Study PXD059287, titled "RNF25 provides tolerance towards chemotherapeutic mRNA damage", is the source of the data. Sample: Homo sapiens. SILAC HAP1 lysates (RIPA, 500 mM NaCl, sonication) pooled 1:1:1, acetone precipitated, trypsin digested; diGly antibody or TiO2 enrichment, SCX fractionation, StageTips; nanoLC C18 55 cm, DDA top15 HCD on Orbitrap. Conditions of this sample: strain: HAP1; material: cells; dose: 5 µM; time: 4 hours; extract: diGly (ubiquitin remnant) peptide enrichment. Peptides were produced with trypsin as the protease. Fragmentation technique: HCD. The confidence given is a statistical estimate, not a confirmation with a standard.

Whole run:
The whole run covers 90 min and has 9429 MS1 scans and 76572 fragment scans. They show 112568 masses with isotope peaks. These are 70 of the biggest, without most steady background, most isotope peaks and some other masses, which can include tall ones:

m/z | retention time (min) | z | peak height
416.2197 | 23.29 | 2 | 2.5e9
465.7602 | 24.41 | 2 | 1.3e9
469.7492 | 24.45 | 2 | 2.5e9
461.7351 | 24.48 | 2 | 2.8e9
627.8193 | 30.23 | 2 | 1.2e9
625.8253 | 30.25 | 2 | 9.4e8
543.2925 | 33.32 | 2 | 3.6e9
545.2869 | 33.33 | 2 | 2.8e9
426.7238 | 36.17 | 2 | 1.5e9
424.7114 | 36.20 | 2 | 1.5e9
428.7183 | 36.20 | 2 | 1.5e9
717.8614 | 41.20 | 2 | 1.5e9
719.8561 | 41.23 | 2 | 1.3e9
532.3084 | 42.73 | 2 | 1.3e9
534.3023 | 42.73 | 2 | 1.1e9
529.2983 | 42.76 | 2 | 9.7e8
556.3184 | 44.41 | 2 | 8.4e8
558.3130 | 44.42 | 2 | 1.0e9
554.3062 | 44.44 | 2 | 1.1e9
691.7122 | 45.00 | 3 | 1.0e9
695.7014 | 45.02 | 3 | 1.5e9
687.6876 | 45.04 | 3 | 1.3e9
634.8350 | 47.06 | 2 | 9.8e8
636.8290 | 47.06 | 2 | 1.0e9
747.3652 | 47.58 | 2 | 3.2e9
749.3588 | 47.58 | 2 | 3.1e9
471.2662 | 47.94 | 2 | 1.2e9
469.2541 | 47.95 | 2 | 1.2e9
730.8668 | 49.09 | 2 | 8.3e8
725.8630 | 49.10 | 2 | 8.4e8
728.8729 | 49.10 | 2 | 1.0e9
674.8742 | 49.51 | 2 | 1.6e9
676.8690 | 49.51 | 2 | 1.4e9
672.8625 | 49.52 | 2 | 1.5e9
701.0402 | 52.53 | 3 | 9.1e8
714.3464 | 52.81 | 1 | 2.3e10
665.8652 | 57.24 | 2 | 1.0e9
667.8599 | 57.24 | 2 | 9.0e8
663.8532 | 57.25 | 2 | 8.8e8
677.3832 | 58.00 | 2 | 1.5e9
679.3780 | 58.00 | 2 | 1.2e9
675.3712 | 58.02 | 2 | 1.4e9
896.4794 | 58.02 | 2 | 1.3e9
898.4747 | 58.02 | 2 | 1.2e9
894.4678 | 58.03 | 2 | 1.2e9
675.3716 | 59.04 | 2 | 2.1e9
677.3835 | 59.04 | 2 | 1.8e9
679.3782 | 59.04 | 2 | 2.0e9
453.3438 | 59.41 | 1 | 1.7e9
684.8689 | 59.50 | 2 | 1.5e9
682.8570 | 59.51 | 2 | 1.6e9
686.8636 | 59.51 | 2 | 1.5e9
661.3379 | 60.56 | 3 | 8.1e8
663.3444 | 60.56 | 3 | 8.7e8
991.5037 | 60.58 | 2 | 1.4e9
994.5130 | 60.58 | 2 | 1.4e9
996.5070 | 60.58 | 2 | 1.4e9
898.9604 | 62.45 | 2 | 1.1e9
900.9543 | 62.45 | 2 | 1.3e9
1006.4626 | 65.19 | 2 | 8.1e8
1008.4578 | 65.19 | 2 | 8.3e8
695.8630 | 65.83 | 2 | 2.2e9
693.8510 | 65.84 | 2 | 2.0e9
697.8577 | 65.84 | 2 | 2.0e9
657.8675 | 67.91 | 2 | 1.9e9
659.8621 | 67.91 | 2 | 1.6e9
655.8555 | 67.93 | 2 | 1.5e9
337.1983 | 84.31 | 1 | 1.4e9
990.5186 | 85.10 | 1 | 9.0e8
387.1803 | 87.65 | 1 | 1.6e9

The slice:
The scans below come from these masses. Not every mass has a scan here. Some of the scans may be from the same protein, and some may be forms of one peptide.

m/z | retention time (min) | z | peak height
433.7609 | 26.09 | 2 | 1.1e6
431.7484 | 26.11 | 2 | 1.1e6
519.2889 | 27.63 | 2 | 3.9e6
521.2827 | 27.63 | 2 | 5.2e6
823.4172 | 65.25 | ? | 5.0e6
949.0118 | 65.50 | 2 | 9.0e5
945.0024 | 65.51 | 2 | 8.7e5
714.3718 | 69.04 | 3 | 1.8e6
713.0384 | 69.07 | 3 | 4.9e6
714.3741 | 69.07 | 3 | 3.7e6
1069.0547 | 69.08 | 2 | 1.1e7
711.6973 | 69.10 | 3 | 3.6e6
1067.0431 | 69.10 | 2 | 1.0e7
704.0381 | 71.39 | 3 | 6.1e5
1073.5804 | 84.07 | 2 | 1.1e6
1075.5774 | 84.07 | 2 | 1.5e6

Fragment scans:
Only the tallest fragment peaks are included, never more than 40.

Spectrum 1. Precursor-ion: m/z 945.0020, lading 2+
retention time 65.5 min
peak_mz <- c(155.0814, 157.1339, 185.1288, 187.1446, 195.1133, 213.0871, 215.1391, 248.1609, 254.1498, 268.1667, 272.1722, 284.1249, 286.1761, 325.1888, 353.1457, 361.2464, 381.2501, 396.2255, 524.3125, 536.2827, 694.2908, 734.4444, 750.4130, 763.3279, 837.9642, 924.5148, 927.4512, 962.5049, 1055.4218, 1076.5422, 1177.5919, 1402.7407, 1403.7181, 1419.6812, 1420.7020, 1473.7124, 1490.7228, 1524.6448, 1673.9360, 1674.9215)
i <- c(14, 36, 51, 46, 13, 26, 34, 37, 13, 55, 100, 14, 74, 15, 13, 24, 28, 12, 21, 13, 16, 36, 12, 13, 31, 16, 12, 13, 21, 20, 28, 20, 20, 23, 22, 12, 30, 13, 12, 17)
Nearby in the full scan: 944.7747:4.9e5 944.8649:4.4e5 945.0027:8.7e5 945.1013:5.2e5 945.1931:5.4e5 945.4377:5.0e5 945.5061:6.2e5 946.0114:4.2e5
Ranking:
1. AITIANQTNC[+125.0477]PLYITK: 0.90
Protein: Dihydropyrimidinase-related protein 2 (DPYSL2, Q16555)
Assignments: y2 = 248.16 | y3 = 361.25 | y4 = 524.31 | y6 = 734.44 | y7 = 962.50 | y8 = 1076.54 | y9 = 1177.59 | y11 = 1419.68 | y12 = 1490.72 | b2 = 185.13 | b3 = 286.18 | y12-NH3 = 1473.71 | b3-H2O = 268.17 | b4-H2O = 381.25 | a2 = 157.13 | internal-IT-CO = 187.14 | internal-IT = 215.14

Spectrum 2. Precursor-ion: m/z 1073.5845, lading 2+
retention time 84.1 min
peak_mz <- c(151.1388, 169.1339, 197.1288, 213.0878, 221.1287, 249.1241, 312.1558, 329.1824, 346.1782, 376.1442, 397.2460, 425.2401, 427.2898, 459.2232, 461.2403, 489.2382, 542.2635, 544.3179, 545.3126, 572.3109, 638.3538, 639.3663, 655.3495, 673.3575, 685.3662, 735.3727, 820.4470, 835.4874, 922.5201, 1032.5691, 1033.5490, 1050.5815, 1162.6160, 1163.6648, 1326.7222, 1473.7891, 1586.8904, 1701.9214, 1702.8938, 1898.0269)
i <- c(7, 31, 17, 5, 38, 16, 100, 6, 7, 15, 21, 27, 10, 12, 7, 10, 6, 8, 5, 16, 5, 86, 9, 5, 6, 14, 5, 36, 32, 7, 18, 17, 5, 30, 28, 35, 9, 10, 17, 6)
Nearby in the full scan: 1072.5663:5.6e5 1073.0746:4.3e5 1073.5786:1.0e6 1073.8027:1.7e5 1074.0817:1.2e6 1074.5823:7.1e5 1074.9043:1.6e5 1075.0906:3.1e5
Ranking:
1. TFPVDIFYLQSPVPDYIK(+4): 0.90
Protein: Probable ATP-dependent RNA helicase DHX35 (DHX35, Q9H5Z1)
Assignments: y1 = 151.14 | y3 = 427.29 | y5 = 639.37 | y7 = 835.49 | y8 = 922.52 | y9 = 1050.58 | y10 = 1163.66 | y11 = 1326.72 | y12 = 1473.79 | y13 = 1586.89 | y14 = 1701.92 | y16 = 1898.03 | b2 = 249.12 | b3 = 346.18 | b6 = 673.36 | y9-H2O = 1032.57 | y9-NH3 = 1033.55 | b5-H2O = 542.26 | b6-H2O = 655.35 | a2 = 221.13 | internal-PV-CO = 169.13 | internal-PV = 197.13 | internal-PD = 213.09 | internal-PVD = 312.16 | internal-LQS = 329.18 | internal-PVDI = 425.24 | internal-FPVD = 459.22 | internal-PDYI = 489.24 | internal-PVDIF = 572.31 | internal-PVDIFY = 735.37

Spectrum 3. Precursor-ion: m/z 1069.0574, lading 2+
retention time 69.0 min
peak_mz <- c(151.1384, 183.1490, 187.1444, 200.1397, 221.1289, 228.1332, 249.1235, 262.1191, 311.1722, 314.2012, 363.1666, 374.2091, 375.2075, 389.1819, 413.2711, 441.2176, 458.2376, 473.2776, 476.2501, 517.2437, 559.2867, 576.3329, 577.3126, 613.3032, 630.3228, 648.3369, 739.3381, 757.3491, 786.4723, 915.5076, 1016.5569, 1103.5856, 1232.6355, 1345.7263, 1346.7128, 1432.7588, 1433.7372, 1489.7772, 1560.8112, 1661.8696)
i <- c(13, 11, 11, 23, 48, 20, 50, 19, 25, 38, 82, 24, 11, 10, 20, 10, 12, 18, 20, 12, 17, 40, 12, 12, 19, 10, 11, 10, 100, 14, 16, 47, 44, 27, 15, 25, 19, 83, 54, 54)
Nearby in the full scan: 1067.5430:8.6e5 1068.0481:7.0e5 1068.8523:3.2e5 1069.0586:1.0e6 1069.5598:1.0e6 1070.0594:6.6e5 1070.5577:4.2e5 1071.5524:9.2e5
Ranking:
1. TFNLTAGSLESTEPIYVYK(+4): 0.99
Protein: Pyridoxal-dependent decarboxylase domain-containing protein 1 (PDXDC1, Q6P996)
Assignments: y1 = 151.14 | y2 = 314.20 | y3 = 413.27 | y4 = 576.33 | y6 = 786.47 | y7 = 915.51 | y8 = 1016.56 | y9 = 1103.59 | y10 = 1232.64 | y11 = 1345.73 | y12 = 1432.76 | y13 = 1489.78 | y14 = 1560.81 | y15 = 1661.87 | b2 = 249.12 | b3 = 363.17 | b4 = 476.25 | b6 = 648.34 | b4-H2O = 458.24 | b5-H2O = 559.29 | b6-H2O = 630.32 | a2 = 221.13 | internal-NL-CO = 200.14 | internal-NL = 228.13 | internal-FN = 262.12 | internal-PIY = 374.21 | internal-PIYV = 473.28

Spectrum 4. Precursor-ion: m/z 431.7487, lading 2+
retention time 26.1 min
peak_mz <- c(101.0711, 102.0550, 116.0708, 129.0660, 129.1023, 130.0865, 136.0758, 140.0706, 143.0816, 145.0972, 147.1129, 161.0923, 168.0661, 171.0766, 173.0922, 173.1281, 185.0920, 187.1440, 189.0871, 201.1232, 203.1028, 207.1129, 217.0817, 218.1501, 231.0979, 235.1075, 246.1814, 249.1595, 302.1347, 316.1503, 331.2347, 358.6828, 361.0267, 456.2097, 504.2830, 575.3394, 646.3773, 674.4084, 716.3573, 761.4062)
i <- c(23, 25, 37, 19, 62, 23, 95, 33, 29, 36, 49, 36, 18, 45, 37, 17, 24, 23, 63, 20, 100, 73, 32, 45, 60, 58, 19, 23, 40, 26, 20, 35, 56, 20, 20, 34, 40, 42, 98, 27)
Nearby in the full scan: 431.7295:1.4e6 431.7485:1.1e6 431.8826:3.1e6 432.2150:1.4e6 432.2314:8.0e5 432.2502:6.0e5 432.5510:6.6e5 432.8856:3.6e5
Ranking:
1. STVETVVK: 0.99
Protein: Probable ATP-dependent RNA helicase DHX35 (DHX35, Q9H5Z1)
Assignments: y1 = 147.11 | y2 = 246.18 | y5 = 575.34 | y6 = 674.41 | b2 = 189.09 | y1-H2O = 129.10 | y1-NH3 = 130.09 | b2-H2O = 171.08 | a2 = 161.09 | imm(E) = 102.06

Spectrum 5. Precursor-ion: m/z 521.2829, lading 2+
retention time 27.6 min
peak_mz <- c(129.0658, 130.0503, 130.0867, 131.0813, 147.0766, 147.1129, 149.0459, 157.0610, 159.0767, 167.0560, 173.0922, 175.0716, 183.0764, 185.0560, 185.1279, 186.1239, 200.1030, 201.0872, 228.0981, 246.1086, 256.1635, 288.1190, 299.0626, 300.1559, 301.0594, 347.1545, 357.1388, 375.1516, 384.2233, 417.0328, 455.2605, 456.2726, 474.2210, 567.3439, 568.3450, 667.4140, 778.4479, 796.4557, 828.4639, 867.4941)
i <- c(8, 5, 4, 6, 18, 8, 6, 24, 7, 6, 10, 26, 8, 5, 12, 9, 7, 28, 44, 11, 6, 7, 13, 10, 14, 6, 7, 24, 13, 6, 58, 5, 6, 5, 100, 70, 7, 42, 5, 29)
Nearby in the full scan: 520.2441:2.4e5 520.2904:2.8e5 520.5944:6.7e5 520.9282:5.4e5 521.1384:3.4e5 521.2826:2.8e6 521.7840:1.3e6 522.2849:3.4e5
Ranking:
1. SSAEVIAQAR(+10): 0.99
Protein: Dihydropyrimidinase-related protein 2 (DPYSL2, Q16555)
Assignments: y1 = 185.13 | y2 = 256.16 | y3 = 384.22 | y4 = 455.26 | y5 = 568.35 | y6 = 667.41 | y7 = 796.46 | y8 = 867.49 | b2 = 175.07 | b3 = 246.11 | b4 = 375.15 | b5 = 474.22 | y7-H2O = 778.45 | b2-H2O = 157.06 | b3-H2O = 228.10 | b4-H2O = 357.14 | a2 = 147.08 | a4 = 347.15 | internal-SA-CO = 131.08 | internal-SA = 159.08 | internal-AE-CO = 173.09 | internal-AE-H2O = 183.08 | internal-AQ = 200.10 | internal-AE = 201.09 | internal-SAE = 288.12 | internal-AEV = 300.16

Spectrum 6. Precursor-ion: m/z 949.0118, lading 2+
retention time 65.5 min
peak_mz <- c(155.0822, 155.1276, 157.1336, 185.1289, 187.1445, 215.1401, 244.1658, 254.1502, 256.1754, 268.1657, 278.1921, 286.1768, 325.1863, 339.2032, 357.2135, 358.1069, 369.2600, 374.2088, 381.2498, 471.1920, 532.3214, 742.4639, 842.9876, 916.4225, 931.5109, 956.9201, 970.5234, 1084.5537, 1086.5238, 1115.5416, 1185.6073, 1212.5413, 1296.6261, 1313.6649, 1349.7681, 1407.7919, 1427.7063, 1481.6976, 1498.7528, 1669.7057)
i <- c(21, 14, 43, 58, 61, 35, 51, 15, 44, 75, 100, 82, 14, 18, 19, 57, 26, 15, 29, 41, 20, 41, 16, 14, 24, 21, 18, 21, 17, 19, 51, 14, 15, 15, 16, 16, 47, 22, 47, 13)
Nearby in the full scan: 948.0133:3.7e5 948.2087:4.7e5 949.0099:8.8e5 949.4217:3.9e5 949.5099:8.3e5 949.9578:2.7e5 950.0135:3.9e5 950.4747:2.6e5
Against scan 1, the neutral mass is about 8.02 Da heavier. Recurring here: scan 1's b2 and b3. Moved by the same mass: that scan's y2 to 256.18, y3 to 369.26, y4 to 532.32, y6 to 742.46, y7 to 970.52.
Ranking:
1. AITIANQTNC[+125.0477]PLYITK[+8.0142]: 0.90
Protein: Dihydropyrimidinase-related protein 2 (DPYSL2, Q16555)
Assignments: y1 = 155.13 | y2 = 256.18 | y3 = 369.26 | y4 = 532.32 | y6 = 742.46 | y7 = 970.52 | y8 = 1084.55 | y9 = 1185.61 | y10 = 1313.66 | y11 = 1427.71 | y12 = 1498.75 | b2 = 185.13 | b3 = 286.18 | y10-NH3 = 1296.63 | b3-H2O = 268.17 | b4-H2O = 381.25 | a2 = 157.13 | internal-IT-CO = 187.14 | internal-IT = 215.14 | internal-PLY = 374.21

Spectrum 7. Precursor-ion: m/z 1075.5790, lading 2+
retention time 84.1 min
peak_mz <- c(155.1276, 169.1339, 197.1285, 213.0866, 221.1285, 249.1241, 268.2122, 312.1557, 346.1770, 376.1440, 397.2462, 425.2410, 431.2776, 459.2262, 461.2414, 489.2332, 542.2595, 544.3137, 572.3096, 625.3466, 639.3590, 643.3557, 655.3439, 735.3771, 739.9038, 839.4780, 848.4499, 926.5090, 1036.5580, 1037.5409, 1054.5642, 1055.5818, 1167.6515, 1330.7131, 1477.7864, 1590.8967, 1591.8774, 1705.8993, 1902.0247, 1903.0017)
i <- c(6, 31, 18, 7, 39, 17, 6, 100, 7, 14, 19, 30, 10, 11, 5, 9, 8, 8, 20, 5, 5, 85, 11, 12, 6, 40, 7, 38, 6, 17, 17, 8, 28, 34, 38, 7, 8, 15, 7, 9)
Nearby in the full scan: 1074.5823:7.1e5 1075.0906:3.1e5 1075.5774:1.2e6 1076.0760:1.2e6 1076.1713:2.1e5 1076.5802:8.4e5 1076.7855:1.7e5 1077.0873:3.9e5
Compared with scan 2, the neutral mass is about 3.99 Da heavier. Shared peaks include scan 2's b2 and b3. Moved by the same mass: scan 2's y1 to 155.13, y3 to 431.28, y5 to 643.36, y7 to 839.48, y8 to 926.51.
Ranking:
1. TFPVDIFYLQSPVPDYIK(+8): 0.90
Protein: Probable ATP-dependent RNA helicase DHX35 (DHX35, Q9H5Z1)
Assignments: y1 = 155.13 | y2 = 268.21 | y3 = 431.28 | y5 = 643.36 | y7 = 839.48 | y8 = 926.51 | y9 = 1054.56 | y10 = 1167.65 | y11 = 1330.71 | y12 = 1477.79 | y14 = 1705.90 | y16 = 1902.02 | b2 = 249.12 | b3 = 346.18 | y5-H2O = 625.35 | y9-H2O = 1036.56 | y9-NH3 = 1037.54 | b5-H2O = 542.26 | b6-H2O = 655.34 | a2 = 221.13 | internal-PV-CO = 169.13 | internal-PV = 197.13 | internal-PD = 213.09 | internal-PVD = 312.16 | internal-PVDI = 425.24 | internal-FPVD = 459.23 | internal-PDYI = 489.23 | internal-PVDIF = 572.31 | internal-PVDIFY = 735.38

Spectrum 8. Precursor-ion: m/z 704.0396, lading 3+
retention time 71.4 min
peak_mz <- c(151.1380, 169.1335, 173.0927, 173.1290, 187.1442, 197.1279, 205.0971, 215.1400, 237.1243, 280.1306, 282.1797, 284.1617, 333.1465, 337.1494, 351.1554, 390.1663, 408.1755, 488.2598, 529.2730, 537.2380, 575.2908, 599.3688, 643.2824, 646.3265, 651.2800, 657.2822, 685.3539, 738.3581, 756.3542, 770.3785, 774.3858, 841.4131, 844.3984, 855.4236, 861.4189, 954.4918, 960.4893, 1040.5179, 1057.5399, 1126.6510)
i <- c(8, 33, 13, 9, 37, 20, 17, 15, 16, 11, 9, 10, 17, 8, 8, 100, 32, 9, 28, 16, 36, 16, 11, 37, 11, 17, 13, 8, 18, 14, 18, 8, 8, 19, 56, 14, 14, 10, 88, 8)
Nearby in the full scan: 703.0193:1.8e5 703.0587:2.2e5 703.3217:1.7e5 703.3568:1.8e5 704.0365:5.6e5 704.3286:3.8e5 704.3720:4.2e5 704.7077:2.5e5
Ranking:
1. TAIEC[+125.0477]LVVVPVSQASANQR: 0.90
Protein: Probable ATP-dependent RNA helicase DHX35 (DHX35, Q9H5Z1)
Assignments: y4 = 488.26 | y5 = 575.29 | y6 = 646.33 | y7 = 774.39 | y8 = 861.42 | y9 = 960.49 | y10 = 1057.54 | y10++ = 529.27 | b2 = 173.09 | b5 = 643.28 | b6 = 756.35 | b7 = 855.42 | b8 = 954.49 | y8-NH3 = 844.40 | y10-NH3 = 1040.52 | b6-H2O = 738.36 | internal-VP-CO = 169.13 | internal-VP = 197.13 | internal-PVS = 284.16

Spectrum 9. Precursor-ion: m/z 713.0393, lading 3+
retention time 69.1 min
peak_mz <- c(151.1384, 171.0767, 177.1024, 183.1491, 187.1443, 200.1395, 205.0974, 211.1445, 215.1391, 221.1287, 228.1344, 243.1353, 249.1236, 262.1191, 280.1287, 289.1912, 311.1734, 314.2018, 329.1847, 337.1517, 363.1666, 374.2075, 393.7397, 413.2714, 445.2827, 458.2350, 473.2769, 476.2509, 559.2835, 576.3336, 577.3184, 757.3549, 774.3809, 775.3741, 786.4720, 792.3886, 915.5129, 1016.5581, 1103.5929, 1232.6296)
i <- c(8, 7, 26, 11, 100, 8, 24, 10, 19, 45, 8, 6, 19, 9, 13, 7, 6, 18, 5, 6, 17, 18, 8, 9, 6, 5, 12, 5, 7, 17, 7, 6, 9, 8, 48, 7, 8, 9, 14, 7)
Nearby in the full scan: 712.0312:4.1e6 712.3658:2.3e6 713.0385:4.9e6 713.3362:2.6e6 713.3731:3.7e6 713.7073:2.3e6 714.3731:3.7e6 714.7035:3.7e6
Same neutral mass as scan 3, at another charge and at about the same time. The peaks in common include that scan's y2, y3, y4, y6, y7, y8, y9 and y10.
Ranking:
1. TFNLTAGSLESTEPIYVYK(+4): 0.99
Protein: Pyridoxal-dependent decarboxylase domain-containing protein 1 (PDXDC1, Q6P996)
Assignments: y1 = 151.14 | y2 = 314.20 | y3 = 413.27 | y4 = 576.33 | y6 = 786.47 | y6++ = 393.74 | y7 = 915.51 | y8 = 1016.56 | y9 = 1103.59 | y10 = 1232.63 | b2 = 249.12 | b3 = 363.17 | b4 = 476.25 | b8 = 792.39 | b5-H2O = 559.28 | b8-H2O = 774.38 | a2 = 221.13 | internal-PI-CO = 183.15 | internal-LT-CO = 187.14 | internal-NL-CO = 200.14 | internal-PI = 211.14 | internal-LT = 215.14 | internal-NL = 228.13 | internal-LE = 243.14 | internal-FN = 262.12 | internal-NLT-H2O = 311.17 | internal-NLT = 329.18 | internal-PIY = 374.21 | internal-PIYV = 473.28

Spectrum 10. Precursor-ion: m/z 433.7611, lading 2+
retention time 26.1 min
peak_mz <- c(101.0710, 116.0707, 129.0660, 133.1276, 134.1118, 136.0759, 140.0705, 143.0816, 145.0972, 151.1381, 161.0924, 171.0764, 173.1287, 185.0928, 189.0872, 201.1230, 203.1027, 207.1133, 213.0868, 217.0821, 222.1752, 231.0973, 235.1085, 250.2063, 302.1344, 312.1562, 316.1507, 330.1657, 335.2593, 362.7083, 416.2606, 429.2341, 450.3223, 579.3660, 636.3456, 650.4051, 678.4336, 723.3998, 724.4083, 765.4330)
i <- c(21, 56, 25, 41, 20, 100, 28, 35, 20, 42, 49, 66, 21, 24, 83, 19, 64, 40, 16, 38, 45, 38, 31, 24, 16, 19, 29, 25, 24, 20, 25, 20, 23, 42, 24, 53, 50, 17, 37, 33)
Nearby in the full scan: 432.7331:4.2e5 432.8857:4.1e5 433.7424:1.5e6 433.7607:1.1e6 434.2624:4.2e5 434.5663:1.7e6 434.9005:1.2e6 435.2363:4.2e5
Against scan 4, the neutral mass is about 4.02 Da heavier. The peaks in common include that scan's b2. Moved by the same mass: scan 4's y1 to 151.14, y2 to 250.21, y5 to 579.37, y6 to 678.43.
Ranking:
1. STVETVVK(+4): 0.99
Protein: Probable ATP-dependent RNA helicase DHX35 (DHX35, Q9H5Z1)
Assignments: y1 = 151.14 | y2 = 250.21 | y4 = 450.32 | y5 = 579.37 | y6 = 678.43 | b2 = 189.09 | y1-H2O = 133.13 | y1-NH3 = 134.11 | b2-H2O = 171.08 | a2 = 161.09 | internal-TVE-H2O = 312.16 | internal-TVE = 330.17 | internal-VETV = 429.23

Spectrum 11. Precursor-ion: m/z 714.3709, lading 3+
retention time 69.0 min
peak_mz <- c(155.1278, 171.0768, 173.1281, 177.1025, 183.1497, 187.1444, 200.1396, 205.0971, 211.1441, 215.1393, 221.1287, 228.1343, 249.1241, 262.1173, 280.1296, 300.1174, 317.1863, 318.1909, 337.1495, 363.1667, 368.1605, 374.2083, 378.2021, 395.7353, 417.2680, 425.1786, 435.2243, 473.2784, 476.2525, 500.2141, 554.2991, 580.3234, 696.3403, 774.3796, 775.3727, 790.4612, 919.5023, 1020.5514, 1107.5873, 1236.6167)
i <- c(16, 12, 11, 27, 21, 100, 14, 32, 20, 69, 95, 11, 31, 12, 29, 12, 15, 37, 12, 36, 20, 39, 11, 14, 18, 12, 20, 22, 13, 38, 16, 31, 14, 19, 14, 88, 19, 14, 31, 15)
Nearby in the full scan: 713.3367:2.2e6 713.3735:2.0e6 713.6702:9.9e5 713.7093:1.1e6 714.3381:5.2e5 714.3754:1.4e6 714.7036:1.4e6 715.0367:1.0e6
Against scan 3, the neutral mass is about 3.99 Da heavier. The peaks in common include scan 3's b2, b3 and b4. Moved by the same mass: scan 3's y1 to 155.13, y2 to 318.19, y4 to 580.32, y6 to 790.46, y7 to 919.50.
Ranking:
1. TFNLTAGSLESTEPIYVYK(+8): 0.99
Protein: Pyridoxal-dependent decarboxylase domain-containing protein 1 (PDXDC1, Q6P996)
Assignments: y1 = 155.13 | y2 = 318.19 | y4 = 580.32 | y6 = 790.46 | y6++ = 395.74 | y7 = 919.50 | y8 = 1020.55 | y9 = 1107.59 | y9++ = 554.30 | y10 = 1236.62 | b2 = 249.12 | b3 = 363.17 | b4 = 476.25 | b8-H2O = 774.38 | b8-NH3 = 775.37 | a2 = 221.13 | internal-PI-CO = 183.15 | internal-LT-CO = 187.14 | internal-NL-CO = 200.14 | internal-PI = 211.14 | internal-LT = 215.14 | internal-NL = 228.13 | internal-FN = 262.12 | internal-PIY = 374.21 | internal-PIYV = 473.28

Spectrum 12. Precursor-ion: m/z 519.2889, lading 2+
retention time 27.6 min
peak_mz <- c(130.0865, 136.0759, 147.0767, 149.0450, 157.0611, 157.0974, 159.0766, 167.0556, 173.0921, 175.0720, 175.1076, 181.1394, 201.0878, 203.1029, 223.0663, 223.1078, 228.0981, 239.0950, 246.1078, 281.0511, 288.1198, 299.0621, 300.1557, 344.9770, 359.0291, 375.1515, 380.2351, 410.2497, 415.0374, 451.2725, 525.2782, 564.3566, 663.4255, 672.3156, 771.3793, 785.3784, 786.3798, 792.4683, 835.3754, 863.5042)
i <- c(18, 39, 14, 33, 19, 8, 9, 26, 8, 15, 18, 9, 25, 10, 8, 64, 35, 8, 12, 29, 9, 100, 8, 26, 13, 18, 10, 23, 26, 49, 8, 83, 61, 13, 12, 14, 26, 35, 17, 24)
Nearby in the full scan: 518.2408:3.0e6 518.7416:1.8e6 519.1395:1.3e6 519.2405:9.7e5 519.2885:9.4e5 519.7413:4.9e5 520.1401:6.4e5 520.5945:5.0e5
Compared with scan 5, the neutral mass is about 3.99 Da lighter. Shared peaks include scan 5's b2, b3 and b4. Shifted by that mass: that scan's y1 to 181.14, y3 to 380.24, y4 to 451.27, y5 to 564.36, y6 to 663.43.
Ranking:
1. SSAEVIAQAR(+6): 0.99
Protein: Dihydropyrimidinase-related protein 2 (DPYSL2, Q16555)
Assignments: y1 = 181.14 | y3 = 380.24 | y4 = 451.27 | y5 = 564.36 | y6 = 663.43 | y7 = 792.47 | y8 = 863.50 | b2 = 175.07 | b3 = 246.11 | b4 = 375.15 | b2-H2O = 157.06 | b3-H2O = 228.10 | a2 = 147.08 | internal-SAE = 288.12 | internal-AEV = 300.16

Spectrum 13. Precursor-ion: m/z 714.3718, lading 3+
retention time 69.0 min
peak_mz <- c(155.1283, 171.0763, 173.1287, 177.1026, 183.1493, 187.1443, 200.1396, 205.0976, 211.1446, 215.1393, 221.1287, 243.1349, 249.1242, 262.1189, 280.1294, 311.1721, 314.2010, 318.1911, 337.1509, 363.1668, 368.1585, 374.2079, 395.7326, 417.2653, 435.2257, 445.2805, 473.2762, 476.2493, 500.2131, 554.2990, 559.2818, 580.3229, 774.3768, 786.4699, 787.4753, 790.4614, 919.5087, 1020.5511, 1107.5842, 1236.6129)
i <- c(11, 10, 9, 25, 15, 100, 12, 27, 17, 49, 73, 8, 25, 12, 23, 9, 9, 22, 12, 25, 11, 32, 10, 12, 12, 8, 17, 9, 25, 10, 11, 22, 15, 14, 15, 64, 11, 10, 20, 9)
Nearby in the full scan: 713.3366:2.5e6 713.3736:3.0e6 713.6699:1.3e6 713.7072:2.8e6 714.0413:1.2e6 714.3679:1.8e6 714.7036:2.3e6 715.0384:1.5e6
The same precursor as scan 11 and at about the same time. The peaks in common include that scan's y4, y6, y6++, y7, y8, y9, y9++ and y10.
Ranking:
1. TFNLTAGSLESTEPIYVYK(+8): 0.99
Protein: Pyridoxal-dependent decarboxylase domain-containing protein 1 (PDXDC1, Q6P996)
Assignments: y1 = 155.13 | y2 = 318.19 | y3 = 417.27 | y4 = 580.32 | y6 = 790.46 | y6++ = 395.73 | y7 = 919.51 | y8 = 1020.55 | y9 = 1107.58 | y9++ = 554.30 | y10 = 1236.61 | b2 = 249.12 | b3 = 363.17 | b4 = 476.25 | b5-H2O = 559.28 | b8-H2O = 774.38 | a2 = 221.13 | internal-PI-CO = 183.15 | internal-LT-CO = 187.14 | internal-PI = 211.14 | internal-LT = 215.14 | internal-LE = 243.13 | internal-FN = 262.12 | internal-PIY = 374.21 | internal-PIYV = 473.28

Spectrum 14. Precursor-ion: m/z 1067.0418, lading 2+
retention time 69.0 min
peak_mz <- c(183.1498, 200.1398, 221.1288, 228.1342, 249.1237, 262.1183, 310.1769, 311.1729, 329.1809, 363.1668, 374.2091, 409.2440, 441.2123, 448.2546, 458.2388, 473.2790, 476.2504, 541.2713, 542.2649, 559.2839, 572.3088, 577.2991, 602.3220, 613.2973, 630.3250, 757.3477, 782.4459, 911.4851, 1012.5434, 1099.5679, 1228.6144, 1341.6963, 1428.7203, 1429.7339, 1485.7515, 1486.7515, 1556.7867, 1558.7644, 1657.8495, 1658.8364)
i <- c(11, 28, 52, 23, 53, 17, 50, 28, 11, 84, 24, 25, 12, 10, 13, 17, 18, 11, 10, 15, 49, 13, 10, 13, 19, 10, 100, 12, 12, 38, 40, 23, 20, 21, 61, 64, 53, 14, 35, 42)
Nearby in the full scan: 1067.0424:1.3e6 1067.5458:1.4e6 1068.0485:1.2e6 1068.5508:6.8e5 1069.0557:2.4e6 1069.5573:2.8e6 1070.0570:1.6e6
Relative to scan 9, the neutral mass is about 4.03 Da lighter. The peaks in common include scan 9's b2, b3 and b4. Moved by the same mass: that scan's y2 to 310.18, y3 to 409.24, y4 to 572.31, y6 to 782.45, y7 to 911.49.
Ranking:
1. TFNLTAGSLESTEPIYVYK: 0.99
Protein: Pyridoxal-dependent decarboxylase domain-containing protein 1 (PDXDC1, Q6P996)
Assignments: y2 = 310.18 | y3 = 409.24 | y4 = 572.31 | y6 = 782.45 | y7 = 911.49 | y8 = 1012.54 | y9 = 1099.57 | y10 = 1228.61 | y11 = 1341.70 | y12 = 1428.72 | y13 = 1485.75 | y14 = 1556.79 | b2 = 249.12 | b3 = 363.17 | b4 = 476.25 | b5 = 577.30 | b4-H2O = 458.24 | b5-H2O = 559.28 | b6-H2O = 630.33 | a2 = 221.13 | a4 = 448.25 | internal-NL-CO = 200.14 | internal-NL = 228.13 | internal-FN = 262.12 | internal-NLT-H2O = 311.17 | internal-NLT = 329.18 | internal-PIY = 374.21 | internal-PIYV = 473.28 | y12 13C = 1429.73 | y13 13C = 1486.75

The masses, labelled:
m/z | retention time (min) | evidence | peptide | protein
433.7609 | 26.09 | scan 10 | STVETVVK(+4) | DHX35
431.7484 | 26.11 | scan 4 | STVETVVK | DHX35
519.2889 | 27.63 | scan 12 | SSAEVIAQAR(+6) | DPYSL2
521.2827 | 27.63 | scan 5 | SSAEVIAQAR(+10) | DPYSL2
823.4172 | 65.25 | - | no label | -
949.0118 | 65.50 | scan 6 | AITIANQTNC[+125.0477]PLYITK[+8.0142] | DPYSL2
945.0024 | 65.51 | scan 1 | AITIANQTNC[+125.0477]PLYITK | DPYSL2
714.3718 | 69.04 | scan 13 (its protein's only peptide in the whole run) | TFNLTAGSLESTEPIYVYK(+8) | PDXDC1 (rests on one peptide)
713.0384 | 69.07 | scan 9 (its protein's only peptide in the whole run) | TFNLTAGSLESTEPIYVYK(+4) | PDXDC1 (rests on one peptide)
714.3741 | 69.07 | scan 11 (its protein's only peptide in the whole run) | TFNLTAGSLESTEPIYVYK(+8) | PDXDC1 (rests on one peptide)
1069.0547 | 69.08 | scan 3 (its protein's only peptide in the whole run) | TFNLTAGSLESTEPIYVYK(+4) | PDXDC1 (rests on one peptide)
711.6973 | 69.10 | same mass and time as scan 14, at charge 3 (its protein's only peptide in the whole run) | TFNLTAGSLESTEPIYVYK | PDXDC1 (rests on one peptide)
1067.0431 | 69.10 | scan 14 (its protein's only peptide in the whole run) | TFNLTAGSLESTEPIYVYK | PDXDC1 (rests on one peptide)
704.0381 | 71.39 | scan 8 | TAIEC[+125.0477]LVVVPVSQASANQR | DHX35
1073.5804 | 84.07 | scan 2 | TFPVDIFYLQSPVPDYIK(+4) | DHX35
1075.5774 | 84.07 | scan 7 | TFPVDIFYLQSPVPDYIK(+8) | DHX35

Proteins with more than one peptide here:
- Scans 1, 5, 6 and 12: 2 peptides of Dihydropyrimidinase-related protein 2 (DPYSL2, Q16555). These scans cover residues 239-254 and 259-268 of its 572 residues.
- Scans 2, 4, 7, 8 and 10: 3 peptides of Probable ATP-dependent RNA helicase DHX35 (DHX35, Q9H5Z1). These scans cover residues 242-267 and 372-390 of its 703 residues.